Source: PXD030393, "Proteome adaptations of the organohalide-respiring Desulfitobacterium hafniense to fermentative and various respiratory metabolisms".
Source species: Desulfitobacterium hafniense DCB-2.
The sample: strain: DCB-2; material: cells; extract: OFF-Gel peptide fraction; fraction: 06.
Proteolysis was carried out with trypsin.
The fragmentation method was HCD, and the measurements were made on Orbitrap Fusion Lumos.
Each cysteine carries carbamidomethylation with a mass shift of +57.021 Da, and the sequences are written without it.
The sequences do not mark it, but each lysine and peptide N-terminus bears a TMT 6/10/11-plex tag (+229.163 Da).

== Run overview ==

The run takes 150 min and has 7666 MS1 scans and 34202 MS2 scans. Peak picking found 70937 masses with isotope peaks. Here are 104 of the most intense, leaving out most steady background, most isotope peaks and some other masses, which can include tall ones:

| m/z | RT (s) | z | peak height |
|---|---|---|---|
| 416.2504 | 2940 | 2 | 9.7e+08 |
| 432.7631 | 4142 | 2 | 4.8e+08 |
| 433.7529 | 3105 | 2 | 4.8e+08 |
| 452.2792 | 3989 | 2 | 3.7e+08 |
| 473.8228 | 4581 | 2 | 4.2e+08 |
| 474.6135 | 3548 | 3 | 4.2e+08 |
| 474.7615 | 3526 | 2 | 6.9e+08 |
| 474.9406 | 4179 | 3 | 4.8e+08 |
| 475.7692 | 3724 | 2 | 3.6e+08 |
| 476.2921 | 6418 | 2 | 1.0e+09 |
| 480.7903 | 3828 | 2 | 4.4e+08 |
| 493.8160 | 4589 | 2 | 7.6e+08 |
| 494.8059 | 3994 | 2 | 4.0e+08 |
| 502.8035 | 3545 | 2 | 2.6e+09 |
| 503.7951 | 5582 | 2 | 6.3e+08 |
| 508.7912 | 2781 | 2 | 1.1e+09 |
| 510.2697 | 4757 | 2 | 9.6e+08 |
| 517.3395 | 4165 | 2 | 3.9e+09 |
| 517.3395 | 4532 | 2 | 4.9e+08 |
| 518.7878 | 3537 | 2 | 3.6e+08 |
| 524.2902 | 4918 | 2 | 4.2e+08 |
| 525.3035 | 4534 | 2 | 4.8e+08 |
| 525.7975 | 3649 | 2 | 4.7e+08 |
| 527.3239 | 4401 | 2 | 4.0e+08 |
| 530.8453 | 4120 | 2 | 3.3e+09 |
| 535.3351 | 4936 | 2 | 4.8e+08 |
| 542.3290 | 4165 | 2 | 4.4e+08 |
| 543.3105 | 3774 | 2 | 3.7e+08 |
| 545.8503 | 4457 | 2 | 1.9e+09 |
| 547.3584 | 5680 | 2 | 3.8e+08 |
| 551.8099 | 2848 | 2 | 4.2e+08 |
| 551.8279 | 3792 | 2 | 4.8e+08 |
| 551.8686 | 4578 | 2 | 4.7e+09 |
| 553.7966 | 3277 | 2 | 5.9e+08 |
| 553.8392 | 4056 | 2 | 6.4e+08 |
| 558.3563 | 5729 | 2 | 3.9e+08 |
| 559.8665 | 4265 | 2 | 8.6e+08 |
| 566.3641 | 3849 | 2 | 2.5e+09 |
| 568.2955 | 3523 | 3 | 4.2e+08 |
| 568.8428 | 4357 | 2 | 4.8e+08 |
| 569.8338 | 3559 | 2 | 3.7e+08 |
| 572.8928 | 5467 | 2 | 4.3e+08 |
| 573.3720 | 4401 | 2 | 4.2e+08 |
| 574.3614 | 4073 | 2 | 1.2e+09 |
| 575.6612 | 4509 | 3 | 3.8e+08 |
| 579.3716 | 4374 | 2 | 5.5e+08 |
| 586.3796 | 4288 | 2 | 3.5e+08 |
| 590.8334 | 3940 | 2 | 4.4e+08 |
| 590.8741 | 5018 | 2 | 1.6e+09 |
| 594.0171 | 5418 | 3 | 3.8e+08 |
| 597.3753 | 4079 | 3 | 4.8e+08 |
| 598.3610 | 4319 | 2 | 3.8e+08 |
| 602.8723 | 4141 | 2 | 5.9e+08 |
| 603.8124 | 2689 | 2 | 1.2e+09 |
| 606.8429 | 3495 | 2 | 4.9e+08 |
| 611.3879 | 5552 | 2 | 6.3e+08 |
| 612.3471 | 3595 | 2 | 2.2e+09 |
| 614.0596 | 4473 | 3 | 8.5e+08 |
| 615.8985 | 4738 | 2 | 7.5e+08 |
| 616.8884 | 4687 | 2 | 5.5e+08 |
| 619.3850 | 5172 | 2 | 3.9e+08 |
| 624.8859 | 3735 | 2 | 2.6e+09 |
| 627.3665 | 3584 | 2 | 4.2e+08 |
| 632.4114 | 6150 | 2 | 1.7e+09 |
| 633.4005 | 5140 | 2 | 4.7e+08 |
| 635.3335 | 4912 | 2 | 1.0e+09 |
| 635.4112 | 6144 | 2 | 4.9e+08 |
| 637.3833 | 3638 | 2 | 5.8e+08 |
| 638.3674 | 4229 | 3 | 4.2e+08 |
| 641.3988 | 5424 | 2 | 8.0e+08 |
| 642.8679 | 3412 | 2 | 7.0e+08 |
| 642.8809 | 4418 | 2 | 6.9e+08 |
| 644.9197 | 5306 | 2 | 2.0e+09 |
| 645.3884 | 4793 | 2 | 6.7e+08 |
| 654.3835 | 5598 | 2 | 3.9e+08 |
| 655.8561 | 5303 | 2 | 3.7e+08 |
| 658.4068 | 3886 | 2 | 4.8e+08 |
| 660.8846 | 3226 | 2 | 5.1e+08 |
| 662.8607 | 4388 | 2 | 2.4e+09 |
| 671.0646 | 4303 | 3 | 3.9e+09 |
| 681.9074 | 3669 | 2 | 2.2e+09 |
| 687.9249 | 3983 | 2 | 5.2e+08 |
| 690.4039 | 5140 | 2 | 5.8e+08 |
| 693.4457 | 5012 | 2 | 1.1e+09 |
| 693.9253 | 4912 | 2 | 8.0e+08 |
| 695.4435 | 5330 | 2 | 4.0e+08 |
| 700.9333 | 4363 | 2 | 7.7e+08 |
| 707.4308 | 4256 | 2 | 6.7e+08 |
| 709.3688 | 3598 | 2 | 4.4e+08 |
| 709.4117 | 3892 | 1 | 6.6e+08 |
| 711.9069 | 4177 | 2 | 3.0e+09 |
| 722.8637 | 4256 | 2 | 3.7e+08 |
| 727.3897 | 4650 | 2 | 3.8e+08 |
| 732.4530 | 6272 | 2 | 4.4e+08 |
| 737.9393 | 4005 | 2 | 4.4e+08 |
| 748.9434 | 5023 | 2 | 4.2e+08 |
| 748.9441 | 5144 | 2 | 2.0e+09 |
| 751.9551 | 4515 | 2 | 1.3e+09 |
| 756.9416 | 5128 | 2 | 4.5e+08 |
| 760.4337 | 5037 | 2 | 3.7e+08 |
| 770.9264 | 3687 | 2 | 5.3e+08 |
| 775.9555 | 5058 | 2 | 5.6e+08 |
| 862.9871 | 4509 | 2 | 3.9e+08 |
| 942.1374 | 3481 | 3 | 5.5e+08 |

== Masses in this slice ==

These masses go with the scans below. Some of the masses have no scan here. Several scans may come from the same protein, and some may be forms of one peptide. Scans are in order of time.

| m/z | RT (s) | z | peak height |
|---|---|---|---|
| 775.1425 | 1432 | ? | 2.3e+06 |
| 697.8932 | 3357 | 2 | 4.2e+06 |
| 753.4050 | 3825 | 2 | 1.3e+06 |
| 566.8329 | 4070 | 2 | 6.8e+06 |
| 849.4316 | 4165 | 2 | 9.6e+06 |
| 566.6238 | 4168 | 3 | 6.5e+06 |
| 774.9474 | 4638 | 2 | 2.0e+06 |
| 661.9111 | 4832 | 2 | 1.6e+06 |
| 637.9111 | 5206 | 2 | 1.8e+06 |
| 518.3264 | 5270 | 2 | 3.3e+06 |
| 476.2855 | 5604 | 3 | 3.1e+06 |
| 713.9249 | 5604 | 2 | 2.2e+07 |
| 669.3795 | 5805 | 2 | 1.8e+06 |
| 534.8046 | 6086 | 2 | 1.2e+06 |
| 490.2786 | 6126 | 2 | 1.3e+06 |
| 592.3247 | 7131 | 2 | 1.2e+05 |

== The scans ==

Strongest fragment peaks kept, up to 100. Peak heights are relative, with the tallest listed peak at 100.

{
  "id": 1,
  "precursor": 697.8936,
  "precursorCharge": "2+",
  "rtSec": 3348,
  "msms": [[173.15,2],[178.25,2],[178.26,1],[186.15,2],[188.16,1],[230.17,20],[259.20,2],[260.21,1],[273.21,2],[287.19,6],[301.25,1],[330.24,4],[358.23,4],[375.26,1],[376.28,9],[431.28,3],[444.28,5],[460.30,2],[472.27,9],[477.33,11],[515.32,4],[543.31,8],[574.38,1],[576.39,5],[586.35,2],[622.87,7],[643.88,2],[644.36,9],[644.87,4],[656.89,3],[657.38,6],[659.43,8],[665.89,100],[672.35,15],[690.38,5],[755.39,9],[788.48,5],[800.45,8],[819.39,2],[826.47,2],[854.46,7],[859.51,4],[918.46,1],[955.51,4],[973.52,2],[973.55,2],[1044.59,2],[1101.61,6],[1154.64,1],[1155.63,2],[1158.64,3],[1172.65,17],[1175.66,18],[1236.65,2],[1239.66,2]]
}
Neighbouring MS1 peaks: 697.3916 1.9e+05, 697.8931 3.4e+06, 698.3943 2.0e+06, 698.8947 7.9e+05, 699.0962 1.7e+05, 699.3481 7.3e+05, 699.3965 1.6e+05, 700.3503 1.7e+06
Shortlist: {"GANLGEM(ox)TK": 0.65}
Matched peaks: 230.17 -> whole tag; 259.20 -> a1; 287.19 -> b1; 330.24 -> a2; 358.23 -> b2; 376.28 -> y1; 444.28 -> a3; 460.30 -> y2-NH3; 472.27 -> b3; 477.33 -> y2; 665.89 -> precursor-CH4SO++; 854.46 -> b7-CH4SO; 859.51 -> y6-CH4SO; 918.46 -> b7; 955.51 -> b8-CH4SO; 973.55 -> y7-CH4SO; 1044.59 -> y8-CH4SO

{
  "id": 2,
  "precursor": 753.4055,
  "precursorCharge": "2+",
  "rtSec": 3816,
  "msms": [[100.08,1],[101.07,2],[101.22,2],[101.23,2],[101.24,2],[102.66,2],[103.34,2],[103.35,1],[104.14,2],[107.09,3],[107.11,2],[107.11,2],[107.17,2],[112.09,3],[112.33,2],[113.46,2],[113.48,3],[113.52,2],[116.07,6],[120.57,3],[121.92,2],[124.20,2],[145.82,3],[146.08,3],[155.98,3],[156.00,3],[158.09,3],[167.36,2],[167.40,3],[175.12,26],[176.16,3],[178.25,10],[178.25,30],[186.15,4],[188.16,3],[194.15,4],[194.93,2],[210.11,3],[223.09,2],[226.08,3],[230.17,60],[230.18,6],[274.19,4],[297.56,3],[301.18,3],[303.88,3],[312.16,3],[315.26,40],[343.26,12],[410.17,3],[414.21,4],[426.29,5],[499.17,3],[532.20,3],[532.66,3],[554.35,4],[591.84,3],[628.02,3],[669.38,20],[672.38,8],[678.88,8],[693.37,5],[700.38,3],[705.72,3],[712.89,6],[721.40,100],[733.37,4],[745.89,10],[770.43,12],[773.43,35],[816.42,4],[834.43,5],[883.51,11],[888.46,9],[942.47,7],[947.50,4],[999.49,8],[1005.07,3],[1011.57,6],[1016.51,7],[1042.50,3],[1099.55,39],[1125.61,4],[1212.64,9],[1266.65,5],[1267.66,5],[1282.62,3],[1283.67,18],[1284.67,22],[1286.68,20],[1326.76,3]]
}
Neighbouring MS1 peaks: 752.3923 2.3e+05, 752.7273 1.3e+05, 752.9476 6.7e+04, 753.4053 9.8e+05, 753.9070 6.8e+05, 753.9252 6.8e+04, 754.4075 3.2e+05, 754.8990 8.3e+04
Shortlist: {"IM(ox)QDTIQNAAR": 0.50, "IM(ox)QDTLQNAAR": 0.50}
Matched peaks, taking the likeliest candidate: 101.07 -> immonium Q; 112.09 -> immonium R-NH3; 158.09 -> y1-NH3; 175.12 -> y1; 230.17 -> whole tag; 315.26 -> a1; 343.26 -> b1; 414.21 -> y4-NH3; 426.29 -> b2-CH4SO; 554.35 -> b3-CH4SO; 669.38 -> b4-CH4SO; 672.38 -> y6; 721.40 -> precursor-CH4SO++; 733.37 -> b4; 770.43 -> b5-CH4SO; 773.43 -> y7; 816.42 -> b5-H2O; 834.43 -> b5; 883.51 -> b6-CH4SO; 888.46 -> y8; 947.50 -> b6; 999.49 -> y9-NH3; 1011.57 -> b7-CH4SO; 1016.51 -> y9; 1099.55 -> y10-CH4SO; 1125.61 -> b8-CH4SO

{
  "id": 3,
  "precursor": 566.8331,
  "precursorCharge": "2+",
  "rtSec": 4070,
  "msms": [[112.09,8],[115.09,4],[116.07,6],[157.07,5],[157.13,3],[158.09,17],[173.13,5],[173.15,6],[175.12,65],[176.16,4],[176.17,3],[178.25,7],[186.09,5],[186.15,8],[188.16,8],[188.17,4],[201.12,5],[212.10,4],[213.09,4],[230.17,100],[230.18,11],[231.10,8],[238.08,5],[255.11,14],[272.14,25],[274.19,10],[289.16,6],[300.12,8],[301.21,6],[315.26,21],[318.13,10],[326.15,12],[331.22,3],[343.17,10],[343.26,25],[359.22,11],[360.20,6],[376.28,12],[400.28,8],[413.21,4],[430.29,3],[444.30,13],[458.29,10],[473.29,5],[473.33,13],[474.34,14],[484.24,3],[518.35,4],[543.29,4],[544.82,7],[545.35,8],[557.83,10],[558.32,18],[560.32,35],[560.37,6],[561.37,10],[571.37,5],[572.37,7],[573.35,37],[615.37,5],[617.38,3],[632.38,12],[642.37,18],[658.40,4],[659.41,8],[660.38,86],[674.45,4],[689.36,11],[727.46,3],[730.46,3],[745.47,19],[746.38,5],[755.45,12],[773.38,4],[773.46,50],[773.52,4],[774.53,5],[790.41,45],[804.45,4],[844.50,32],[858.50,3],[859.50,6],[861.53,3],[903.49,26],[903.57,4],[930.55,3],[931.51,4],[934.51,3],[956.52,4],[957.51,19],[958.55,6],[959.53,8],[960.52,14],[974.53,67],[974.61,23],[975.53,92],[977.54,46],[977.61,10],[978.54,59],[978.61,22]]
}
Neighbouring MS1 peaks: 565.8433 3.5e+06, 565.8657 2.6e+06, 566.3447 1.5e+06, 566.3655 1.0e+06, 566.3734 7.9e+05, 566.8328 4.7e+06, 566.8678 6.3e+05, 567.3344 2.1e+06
Shortlist: {"LTESLANR": 0.99}
Matched peaks: 112.09 -> immonium R-NH3; 158.09 -> y1-NH3; 175.12 -> y1; 230.17 -> whole tag; 272.14 -> y2-NH3; 289.16 -> y2; 300.12 -> int. TES-H2O; 315.26 -> a1; 318.13 -> int. TES; 343.17 -> y3-NH3; 343.26 -> b1; 360.20 -> y3; 444.30 -> b2; 473.29 -> y4; 543.29 -> y5-NH3; 545.35 -> a3; 557.83 -> precursor-H2O++; 558.32 -> precursor-NH3++; 560.32 -> y5; 573.35 -> b3; 632.38 -> a4; 642.37 -> b4-H2O; 660.38 -> b4; 689.36 -> y6; 745.47 -> a5; 755.45 -> b5-H2O; 773.38 -> y7-NH3; 773.46 -> b5; 790.41 -> y7; 844.50 -> b6; 930.55 -> a7; 958.55 -> b7

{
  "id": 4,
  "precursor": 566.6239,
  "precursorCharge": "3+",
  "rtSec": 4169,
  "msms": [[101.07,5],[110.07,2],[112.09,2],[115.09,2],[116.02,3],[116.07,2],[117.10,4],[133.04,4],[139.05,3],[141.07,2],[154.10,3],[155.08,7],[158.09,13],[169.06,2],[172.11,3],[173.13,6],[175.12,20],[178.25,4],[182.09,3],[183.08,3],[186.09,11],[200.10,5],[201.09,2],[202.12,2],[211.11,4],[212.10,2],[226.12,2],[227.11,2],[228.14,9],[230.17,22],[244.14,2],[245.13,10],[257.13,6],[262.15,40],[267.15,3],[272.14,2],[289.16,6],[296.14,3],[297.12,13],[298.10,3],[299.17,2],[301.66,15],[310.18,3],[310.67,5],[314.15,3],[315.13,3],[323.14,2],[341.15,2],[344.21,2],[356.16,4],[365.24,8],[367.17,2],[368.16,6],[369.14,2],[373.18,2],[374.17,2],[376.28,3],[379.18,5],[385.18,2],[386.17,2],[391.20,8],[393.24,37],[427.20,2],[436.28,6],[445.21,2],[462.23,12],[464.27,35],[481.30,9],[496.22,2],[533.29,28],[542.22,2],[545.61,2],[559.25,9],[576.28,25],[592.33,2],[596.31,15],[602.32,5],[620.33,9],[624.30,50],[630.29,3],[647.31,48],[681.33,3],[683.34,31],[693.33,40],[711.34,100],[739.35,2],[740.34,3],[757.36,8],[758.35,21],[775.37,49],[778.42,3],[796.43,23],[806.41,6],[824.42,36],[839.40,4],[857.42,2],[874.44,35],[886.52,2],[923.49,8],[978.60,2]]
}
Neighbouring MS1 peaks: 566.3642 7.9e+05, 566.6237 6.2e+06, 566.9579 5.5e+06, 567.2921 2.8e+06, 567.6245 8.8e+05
Shortlist: {"YACSIVQANAESR": 0.99}
Matched peaks: 101.07 -> immonium Q; 112.09 -> immonium R-NH3; 133.04 -> immonium C(cam); 158.09 -> y1-NH3; 172.11 -> int. QA-CO; 175.12 -> y1; 183.08 -> int. AE-H2O; 186.09 -> int. AN; 200.10 -> int. QA; 201.09 -> int. AE; 228.14 -> int. VQ; 230.17 -> whole tag; 244.14 -> y2-H2O; 245.13 -> y2-NH3; 257.13 -> int. ANA; 262.15 -> y2; 297.12 -> int. NAE-H2O; 299.17 -> int. VQA; 314.15 -> int. QAN; 315.13 -> int. NAE; 365.24 -> a1; 373.18 -> y3-H2O; 374.17 -> y3-NH3; 379.18 -> y7-H2O++; 385.18 -> int. QANA; 386.17 -> int. ANAE; 391.20 -> y3; 393.24 -> b1; 436.28 -> a2; 445.21 -> y4-NH3; 462.23 -> y4; 464.27 -> b2; 559.25 -> y5-NH3; 576.28 -> y5; 596.31 -> a3; 624.30 -> b3; 630.29 -> y6-NH3; 647.31 -> y6; 683.34 -> a4; 693.33 -> b4-H2O; 711.34 -> b4; 757.36 -> y7-H2O; 758.35 -> y7-NH3; 775.37 -> y7; 796.43 -> a5; 806.41 -> b5-H2O; 824.42 -> b5; 857.42 -> y8-NH3; 874.44 -> y8; 923.49 -> b6

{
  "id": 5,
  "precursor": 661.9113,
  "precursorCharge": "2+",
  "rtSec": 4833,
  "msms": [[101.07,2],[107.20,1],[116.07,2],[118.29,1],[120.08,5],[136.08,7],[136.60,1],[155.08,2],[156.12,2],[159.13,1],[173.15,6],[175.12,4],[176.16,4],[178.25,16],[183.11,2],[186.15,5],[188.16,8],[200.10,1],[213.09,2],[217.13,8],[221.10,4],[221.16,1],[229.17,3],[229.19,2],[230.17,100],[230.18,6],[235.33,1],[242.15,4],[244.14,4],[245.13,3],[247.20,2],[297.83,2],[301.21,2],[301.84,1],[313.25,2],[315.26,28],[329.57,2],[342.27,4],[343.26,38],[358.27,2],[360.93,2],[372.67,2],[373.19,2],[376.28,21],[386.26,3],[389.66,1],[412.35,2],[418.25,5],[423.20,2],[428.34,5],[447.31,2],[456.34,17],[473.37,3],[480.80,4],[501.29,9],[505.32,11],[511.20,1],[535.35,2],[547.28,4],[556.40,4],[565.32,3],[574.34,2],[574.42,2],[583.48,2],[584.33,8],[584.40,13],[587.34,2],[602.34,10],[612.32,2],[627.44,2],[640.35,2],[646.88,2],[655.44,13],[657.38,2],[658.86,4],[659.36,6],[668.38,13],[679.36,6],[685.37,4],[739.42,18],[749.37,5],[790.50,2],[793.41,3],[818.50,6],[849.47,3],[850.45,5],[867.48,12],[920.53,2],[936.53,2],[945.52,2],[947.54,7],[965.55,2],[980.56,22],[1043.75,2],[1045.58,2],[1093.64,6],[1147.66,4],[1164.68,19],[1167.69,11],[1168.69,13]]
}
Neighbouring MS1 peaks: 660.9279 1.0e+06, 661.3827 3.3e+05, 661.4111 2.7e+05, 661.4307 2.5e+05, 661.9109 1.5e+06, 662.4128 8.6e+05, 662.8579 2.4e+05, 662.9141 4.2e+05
Shortlist: {"IIQAYEK": 0.99}
Matched peaks: 101.07 -> immonium Q; 136.08 -> immonium Y; 230.17 -> whole tag; 315.26 -> a1; 343.26 -> b1; 358.27 -> y1-H2O; 376.28 -> y1; 428.34 -> a2; 456.34 -> b2; 505.32 -> y2; 556.40 -> a3; 584.40 -> b3; 627.44 -> a4; 655.44 -> b4; 668.38 -> y3; 739.42 -> y4; 790.50 -> a5; 818.50 -> b5; 849.47 -> y5-H2O; 850.45 -> y5-NH3; 867.48 -> y5; 947.54 -> b6; 980.56 -> y6

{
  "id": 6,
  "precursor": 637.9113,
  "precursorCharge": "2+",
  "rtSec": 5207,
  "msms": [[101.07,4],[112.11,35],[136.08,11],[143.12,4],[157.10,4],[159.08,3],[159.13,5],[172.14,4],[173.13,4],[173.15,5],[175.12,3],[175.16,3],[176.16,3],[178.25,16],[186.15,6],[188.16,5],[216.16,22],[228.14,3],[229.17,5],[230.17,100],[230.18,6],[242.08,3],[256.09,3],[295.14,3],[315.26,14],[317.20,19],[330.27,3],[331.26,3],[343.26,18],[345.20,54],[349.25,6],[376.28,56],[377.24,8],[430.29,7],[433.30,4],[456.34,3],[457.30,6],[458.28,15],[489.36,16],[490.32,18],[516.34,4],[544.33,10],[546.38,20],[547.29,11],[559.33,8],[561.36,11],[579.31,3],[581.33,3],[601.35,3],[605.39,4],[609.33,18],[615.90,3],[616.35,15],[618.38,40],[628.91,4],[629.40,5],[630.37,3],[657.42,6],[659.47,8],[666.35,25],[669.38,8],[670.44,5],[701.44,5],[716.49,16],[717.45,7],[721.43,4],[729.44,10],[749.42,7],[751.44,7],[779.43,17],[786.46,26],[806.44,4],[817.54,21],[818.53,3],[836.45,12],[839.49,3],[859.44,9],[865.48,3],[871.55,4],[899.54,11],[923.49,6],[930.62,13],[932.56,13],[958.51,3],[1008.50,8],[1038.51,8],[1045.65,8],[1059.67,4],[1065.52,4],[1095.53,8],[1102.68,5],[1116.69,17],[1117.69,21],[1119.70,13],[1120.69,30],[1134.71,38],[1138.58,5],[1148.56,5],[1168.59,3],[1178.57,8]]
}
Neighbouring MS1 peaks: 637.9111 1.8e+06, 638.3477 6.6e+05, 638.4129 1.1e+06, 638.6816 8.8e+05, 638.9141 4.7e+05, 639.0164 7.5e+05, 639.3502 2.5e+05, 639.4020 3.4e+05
Shortlist: {"LNSIEIK": 0.90}
Matched peaks: 230.17 -> whole tag; 315.26 -> a1; 343.26 -> b1; 376.28 -> y1; 457.30 -> b2; 489.36 -> y2; 516.34 -> a3; 544.33 -> b3; 628.91 -> precursor-H2O++; 629.40 -> precursor-NH3++; 657.42 -> b4; 786.46 -> b5; 818.53 -> y5; 871.55 -> a6; 899.54 -> b6; 932.56 -> y6

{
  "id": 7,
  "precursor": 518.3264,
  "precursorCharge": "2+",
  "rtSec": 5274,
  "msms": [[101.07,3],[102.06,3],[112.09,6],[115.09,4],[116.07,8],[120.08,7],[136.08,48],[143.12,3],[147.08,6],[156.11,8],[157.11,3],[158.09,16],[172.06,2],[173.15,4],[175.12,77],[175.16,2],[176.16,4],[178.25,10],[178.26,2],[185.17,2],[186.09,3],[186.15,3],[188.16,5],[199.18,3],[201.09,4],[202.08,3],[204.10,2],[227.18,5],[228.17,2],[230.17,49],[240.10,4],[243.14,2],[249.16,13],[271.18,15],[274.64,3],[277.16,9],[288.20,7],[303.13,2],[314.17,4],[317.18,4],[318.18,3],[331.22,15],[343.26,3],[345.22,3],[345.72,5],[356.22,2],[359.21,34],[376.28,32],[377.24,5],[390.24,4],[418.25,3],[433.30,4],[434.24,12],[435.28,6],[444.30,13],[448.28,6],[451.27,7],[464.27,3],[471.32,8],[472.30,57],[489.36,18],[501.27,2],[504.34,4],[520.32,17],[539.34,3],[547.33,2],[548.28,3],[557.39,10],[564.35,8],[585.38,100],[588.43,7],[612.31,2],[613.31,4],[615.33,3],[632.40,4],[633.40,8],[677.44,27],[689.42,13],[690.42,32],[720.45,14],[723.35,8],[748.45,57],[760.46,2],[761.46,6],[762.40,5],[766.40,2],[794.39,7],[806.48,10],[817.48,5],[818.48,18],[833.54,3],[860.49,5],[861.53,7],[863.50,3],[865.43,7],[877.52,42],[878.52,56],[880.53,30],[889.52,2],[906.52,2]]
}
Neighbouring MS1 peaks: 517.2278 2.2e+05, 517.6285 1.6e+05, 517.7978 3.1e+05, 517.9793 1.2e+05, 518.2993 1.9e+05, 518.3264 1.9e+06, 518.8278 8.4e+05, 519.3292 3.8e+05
Shortlist: unidentified

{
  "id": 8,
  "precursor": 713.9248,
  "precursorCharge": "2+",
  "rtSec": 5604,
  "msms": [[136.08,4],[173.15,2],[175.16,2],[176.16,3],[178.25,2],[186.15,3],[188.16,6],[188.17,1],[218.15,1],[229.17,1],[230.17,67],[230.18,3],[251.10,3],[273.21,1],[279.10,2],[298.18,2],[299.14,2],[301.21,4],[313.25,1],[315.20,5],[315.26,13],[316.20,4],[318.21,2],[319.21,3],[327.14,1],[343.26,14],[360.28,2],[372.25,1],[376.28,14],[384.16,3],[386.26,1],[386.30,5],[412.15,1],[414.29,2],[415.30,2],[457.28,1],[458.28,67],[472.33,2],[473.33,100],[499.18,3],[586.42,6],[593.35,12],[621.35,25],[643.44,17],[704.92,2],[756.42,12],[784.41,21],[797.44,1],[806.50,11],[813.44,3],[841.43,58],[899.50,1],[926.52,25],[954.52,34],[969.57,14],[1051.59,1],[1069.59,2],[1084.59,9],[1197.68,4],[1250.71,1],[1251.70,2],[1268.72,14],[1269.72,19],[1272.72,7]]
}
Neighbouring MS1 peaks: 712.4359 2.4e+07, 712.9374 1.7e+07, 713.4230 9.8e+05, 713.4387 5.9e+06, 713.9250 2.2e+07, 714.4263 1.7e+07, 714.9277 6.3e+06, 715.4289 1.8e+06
Shortlist: {"LDYYGLPK": 0.99}
Matched peaks: 136.08 -> immonium Y; 230.17 -> whole tag; 251.10 -> int. DY-CO; 279.10 -> int. DY; 299.14 -> int. YY-CO; 315.26 -> a1; 327.14 -> int. YY; 343.26 -> b1; 376.28 -> y1; 384.16 -> int. YYG; 458.28 -> b2; 473.33 -> y2; 499.18 -> int. DYYG; 586.42 -> y3; 593.35 -> a3; 621.35 -> b3; 643.44 -> y4; 704.92 -> precursor-H2O++; 756.42 -> a4; 784.41 -> b4; 806.50 -> y5; 813.44 -> a5; 841.43 -> b5; 926.52 -> a6; 954.52 -> b6; 969.57 -> y6; 1084.59 -> y7

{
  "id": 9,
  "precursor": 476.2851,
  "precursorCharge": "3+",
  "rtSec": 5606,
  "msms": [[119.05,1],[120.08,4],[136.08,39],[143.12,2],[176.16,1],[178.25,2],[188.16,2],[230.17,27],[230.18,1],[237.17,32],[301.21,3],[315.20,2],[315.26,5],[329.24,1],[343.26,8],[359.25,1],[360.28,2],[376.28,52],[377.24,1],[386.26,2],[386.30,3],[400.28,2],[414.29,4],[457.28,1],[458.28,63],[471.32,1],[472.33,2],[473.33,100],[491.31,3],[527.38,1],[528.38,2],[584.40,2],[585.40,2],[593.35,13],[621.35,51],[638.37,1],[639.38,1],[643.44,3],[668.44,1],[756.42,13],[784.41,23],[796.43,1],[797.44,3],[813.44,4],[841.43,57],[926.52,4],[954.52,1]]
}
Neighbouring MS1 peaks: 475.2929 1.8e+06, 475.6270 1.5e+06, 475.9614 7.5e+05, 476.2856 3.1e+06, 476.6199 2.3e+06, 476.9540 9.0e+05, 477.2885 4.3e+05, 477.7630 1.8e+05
The same neutral mass as scan 8, in a different charge state and at about the same time. Shared peaks include that scan's b2, b3, b4, b5, b6, y1, y2 and y4.
Shortlist: {"LDYYGLPK": 0.99}
Matched peaks: 136.08 -> immonium Y; 230.17 -> whole tag; 237.17 -> y2++; 315.26 -> a1; 343.26 -> b1; 359.25 -> y1-NH3; 376.28 -> y1; 458.28 -> b2; 473.33 -> y2; 593.35 -> a3; 621.35 -> b3; 643.44 -> y4; 756.42 -> a4; 784.41 -> b4; 813.44 -> a5; 841.43 -> b5; 926.52 -> a6; 954.52 -> b6

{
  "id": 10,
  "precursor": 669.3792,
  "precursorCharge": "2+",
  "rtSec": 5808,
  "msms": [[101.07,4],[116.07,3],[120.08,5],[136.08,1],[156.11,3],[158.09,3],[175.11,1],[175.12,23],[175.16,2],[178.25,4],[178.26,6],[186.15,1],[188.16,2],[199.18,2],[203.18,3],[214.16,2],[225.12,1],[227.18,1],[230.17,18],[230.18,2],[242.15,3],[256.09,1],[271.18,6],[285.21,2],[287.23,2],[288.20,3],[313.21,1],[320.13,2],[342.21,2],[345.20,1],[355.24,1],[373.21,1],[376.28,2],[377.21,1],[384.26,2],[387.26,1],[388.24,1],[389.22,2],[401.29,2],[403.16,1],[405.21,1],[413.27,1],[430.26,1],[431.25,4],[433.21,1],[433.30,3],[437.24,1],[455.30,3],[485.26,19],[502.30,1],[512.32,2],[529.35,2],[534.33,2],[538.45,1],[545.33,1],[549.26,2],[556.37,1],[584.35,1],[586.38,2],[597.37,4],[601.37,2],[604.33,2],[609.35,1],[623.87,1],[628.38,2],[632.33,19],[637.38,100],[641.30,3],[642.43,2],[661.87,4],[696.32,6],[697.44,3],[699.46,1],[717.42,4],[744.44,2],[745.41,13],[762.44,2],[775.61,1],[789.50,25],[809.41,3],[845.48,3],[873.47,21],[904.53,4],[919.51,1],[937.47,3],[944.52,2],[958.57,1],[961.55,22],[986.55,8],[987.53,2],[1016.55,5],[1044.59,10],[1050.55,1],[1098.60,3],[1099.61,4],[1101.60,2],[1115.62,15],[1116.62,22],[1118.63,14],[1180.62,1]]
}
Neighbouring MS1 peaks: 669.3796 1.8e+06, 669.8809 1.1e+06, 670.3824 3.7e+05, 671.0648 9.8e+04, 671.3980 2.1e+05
Shortlist: {"M(ox)GDFIQLIR": 0.99}
Matched peaks: 101.07 -> immonium Q; 120.08 -> immonium F; 158.09 -> y1-NH3; 175.12 -> y1; 230.17 -> whole tag; 271.18 -> y2-NH3; 288.20 -> y2; 313.21 -> y5-NH3++; 320.13 -> int. GDF; 355.24 -> int. IQL; 377.21 -> b1; 384.26 -> y3-NH3; 389.22 -> int. FIQ; 401.29 -> y3; 433.21 -> int. GDFI; 485.26 -> b3-CH4SO; 502.30 -> int. FIQL; 512.32 -> y4-NH3; 529.35 -> y4; 549.26 -> b3; 632.33 -> b4-CH4SO; 637.38 -> precursor-CH4SO++; 642.43 -> y5; 696.32 -> b4; 745.41 -> b5-CH4SO; 789.50 -> y6; 809.41 -> b5; 873.47 -> b6-CH4SO; 904.53 -> y7; 937.47 -> b6; 944.52 -> y8-NH3; 961.55 -> y8; 986.55 -> b7-CH4SO; 1050.55 -> b7

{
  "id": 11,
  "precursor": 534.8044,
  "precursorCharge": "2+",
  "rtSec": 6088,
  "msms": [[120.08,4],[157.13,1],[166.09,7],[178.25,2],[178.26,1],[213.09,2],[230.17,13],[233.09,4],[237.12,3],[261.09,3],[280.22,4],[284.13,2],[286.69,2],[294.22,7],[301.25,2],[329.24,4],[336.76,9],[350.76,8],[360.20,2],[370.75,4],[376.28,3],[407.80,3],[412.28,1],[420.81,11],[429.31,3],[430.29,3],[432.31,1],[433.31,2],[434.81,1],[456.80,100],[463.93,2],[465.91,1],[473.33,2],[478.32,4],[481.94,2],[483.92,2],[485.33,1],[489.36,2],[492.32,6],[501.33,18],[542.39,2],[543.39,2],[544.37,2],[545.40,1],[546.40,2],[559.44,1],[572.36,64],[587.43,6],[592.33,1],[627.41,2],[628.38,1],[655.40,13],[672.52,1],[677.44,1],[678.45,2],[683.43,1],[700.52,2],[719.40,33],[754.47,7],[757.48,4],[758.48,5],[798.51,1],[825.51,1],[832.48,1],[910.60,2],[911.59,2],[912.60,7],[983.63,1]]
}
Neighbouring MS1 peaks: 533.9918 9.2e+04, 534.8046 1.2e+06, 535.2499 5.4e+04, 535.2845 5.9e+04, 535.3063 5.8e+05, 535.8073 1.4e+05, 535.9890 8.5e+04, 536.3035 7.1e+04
Shortlist: {"VTAAM(ox)IAF": 0.99}
Matched peaks: 120.08 -> immonium F; 166.09 -> y1; 230.17 -> whole tag; 237.12 -> y2; 301.25 -> a1; 329.24 -> b1; 412.28 -> b2-H2O; 430.29 -> b2; 473.33 -> a3; 501.33 -> b3; 544.37 -> a4; 572.36 -> b4; 655.40 -> b5-CH4SO; 719.40 -> b5; 832.48 -> b6

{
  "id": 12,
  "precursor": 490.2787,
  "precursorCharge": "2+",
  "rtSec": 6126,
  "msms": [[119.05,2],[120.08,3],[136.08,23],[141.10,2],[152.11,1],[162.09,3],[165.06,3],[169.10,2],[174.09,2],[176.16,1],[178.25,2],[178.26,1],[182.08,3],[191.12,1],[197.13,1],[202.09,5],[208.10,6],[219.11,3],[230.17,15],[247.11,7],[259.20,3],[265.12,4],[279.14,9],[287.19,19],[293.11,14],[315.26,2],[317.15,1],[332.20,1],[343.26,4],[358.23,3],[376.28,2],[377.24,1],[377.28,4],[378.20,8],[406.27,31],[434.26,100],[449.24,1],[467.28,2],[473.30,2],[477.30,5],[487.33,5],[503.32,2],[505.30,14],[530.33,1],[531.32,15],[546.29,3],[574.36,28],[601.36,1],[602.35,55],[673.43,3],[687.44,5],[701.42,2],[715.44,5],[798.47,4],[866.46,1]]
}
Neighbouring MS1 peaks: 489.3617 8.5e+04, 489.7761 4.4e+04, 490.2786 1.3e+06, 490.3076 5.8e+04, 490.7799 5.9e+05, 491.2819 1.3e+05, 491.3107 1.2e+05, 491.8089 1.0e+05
Shortlist: {"AGFPVPY": 0.90}
Matched peaks: 120.08 -> immonium F; 136.08 -> immonium Y; 182.08 -> y1; 230.17 -> whole tag; 279.14 -> y2; 358.23 -> b2; 378.20 -> y3; 477.30 -> a3; 505.30 -> b3; 574.36 -> a4; 602.35 -> b4; 673.43 -> a5; 701.42 -> b5; 798.47 -> b6

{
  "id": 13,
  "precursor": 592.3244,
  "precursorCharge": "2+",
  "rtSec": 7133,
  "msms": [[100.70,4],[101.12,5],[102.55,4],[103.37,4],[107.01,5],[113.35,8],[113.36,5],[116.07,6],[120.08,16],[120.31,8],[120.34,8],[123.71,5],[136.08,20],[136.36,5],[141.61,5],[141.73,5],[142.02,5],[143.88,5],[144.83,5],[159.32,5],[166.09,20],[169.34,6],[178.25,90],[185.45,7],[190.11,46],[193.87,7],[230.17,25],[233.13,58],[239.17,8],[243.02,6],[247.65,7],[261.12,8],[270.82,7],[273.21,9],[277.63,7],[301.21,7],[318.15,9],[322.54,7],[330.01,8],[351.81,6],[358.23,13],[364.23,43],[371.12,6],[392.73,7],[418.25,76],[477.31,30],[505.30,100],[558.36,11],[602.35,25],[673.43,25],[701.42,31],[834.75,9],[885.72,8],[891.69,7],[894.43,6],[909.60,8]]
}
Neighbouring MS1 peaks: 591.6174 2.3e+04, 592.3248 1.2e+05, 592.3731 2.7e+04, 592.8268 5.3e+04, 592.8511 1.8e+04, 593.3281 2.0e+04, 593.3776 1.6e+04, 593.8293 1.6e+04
Relative to scan 12, this peptide measures about 204.09 Da heavier. Shared peaks include scan 12's b2, b3, b4 and b5.
Shortlist: {"AGFPVPYGF": 0.98}
Matched peaks: 120.08 -> immonium F; 136.08 -> immonium Y; 166.09 -> y1; 230.17 -> whole tag; 273.21 -> a1; 301.21 -> b1; 318.15 -> int. PYG; 358.23 -> b2; 477.31 -> a3; 505.30 -> b3; 602.35 -> b4; 673.43 -> a5; 701.42 -> b5

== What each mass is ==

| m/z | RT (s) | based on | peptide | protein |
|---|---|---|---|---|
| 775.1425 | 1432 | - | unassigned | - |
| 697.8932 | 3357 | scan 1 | GANLGEM(ox)TK (uncertain) | Pyruvate phosphate dikinase PEP/pyruvate-binding (B8FZV3), if the peptide is right |
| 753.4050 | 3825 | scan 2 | IM(ox)QDTIQNAAR (I or L uncertain) | Sigma54 specific transcriptional regulator, Fis family (B8G299) |
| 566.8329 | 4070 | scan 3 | LTESLANR | Methyl-accepting chemotaxis sensory transducer (B8FT34) |
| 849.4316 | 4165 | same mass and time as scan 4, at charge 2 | YACSIVQANAESR | Uncharacterized protein (B8FPL5) |
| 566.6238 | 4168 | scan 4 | YACSIVQANAESR | Uncharacterized protein (B8FPL5) |
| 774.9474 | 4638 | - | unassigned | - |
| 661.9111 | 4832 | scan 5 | IIQAYEK | PhoH-like protein (B8FUL5) |
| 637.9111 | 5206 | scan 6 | LNSIEIK | Sigma54 specific transcriptional regulator, Fis family (B8G299) |
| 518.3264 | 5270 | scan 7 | unassigned | - |
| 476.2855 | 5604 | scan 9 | LDYYGLPK | Cobyrinic acid ac-diamide synthase (B8FRA9) |
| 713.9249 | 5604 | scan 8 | LDYYGLPK | Cobyrinic acid ac-diamide synthase (B8FRA9) |
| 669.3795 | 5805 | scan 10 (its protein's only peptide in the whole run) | M(ox)GDFIQLIR | Transcriptional regulator, TetR family (B8FWN6) (rests on one peptide) |
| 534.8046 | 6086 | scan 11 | VTAAM(ox)IAF | Methyl-accepting chemotaxis sensory transducer (B8FT34) |
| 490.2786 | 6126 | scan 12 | AGFPVPY | Pyruvate phosphate dikinase PEP/pyruvate-binding (B8FZV3) |
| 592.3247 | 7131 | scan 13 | AGFPVPYGF | Pyruvate phosphate dikinase PEP/pyruvate-binding (B8FZV3) |

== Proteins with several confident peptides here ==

- Scans 2 and 6: 2 peptides of Sigma54 specific transcriptional regulator, Fis family (Dhaf_1361, B8G299). These scans cover residues 454-464 and 610-616 of its 744 residues.
- Scans 3 and 11: 2 peptides of Methyl-accepting chemotaxis sensory transducer (Dhaf_4040, B8FT34). These scans cover residues 3-10 and 106-113 of its 285 residues.
- Scans 12 and 13: 2 peptides of Pyruvate phosphate dikinase PEP/pyruvate-binding (Dhaf_1117, B8FZV3). These scans cover residues 33-41 of its 891 residues. Scan 1 may belong here too.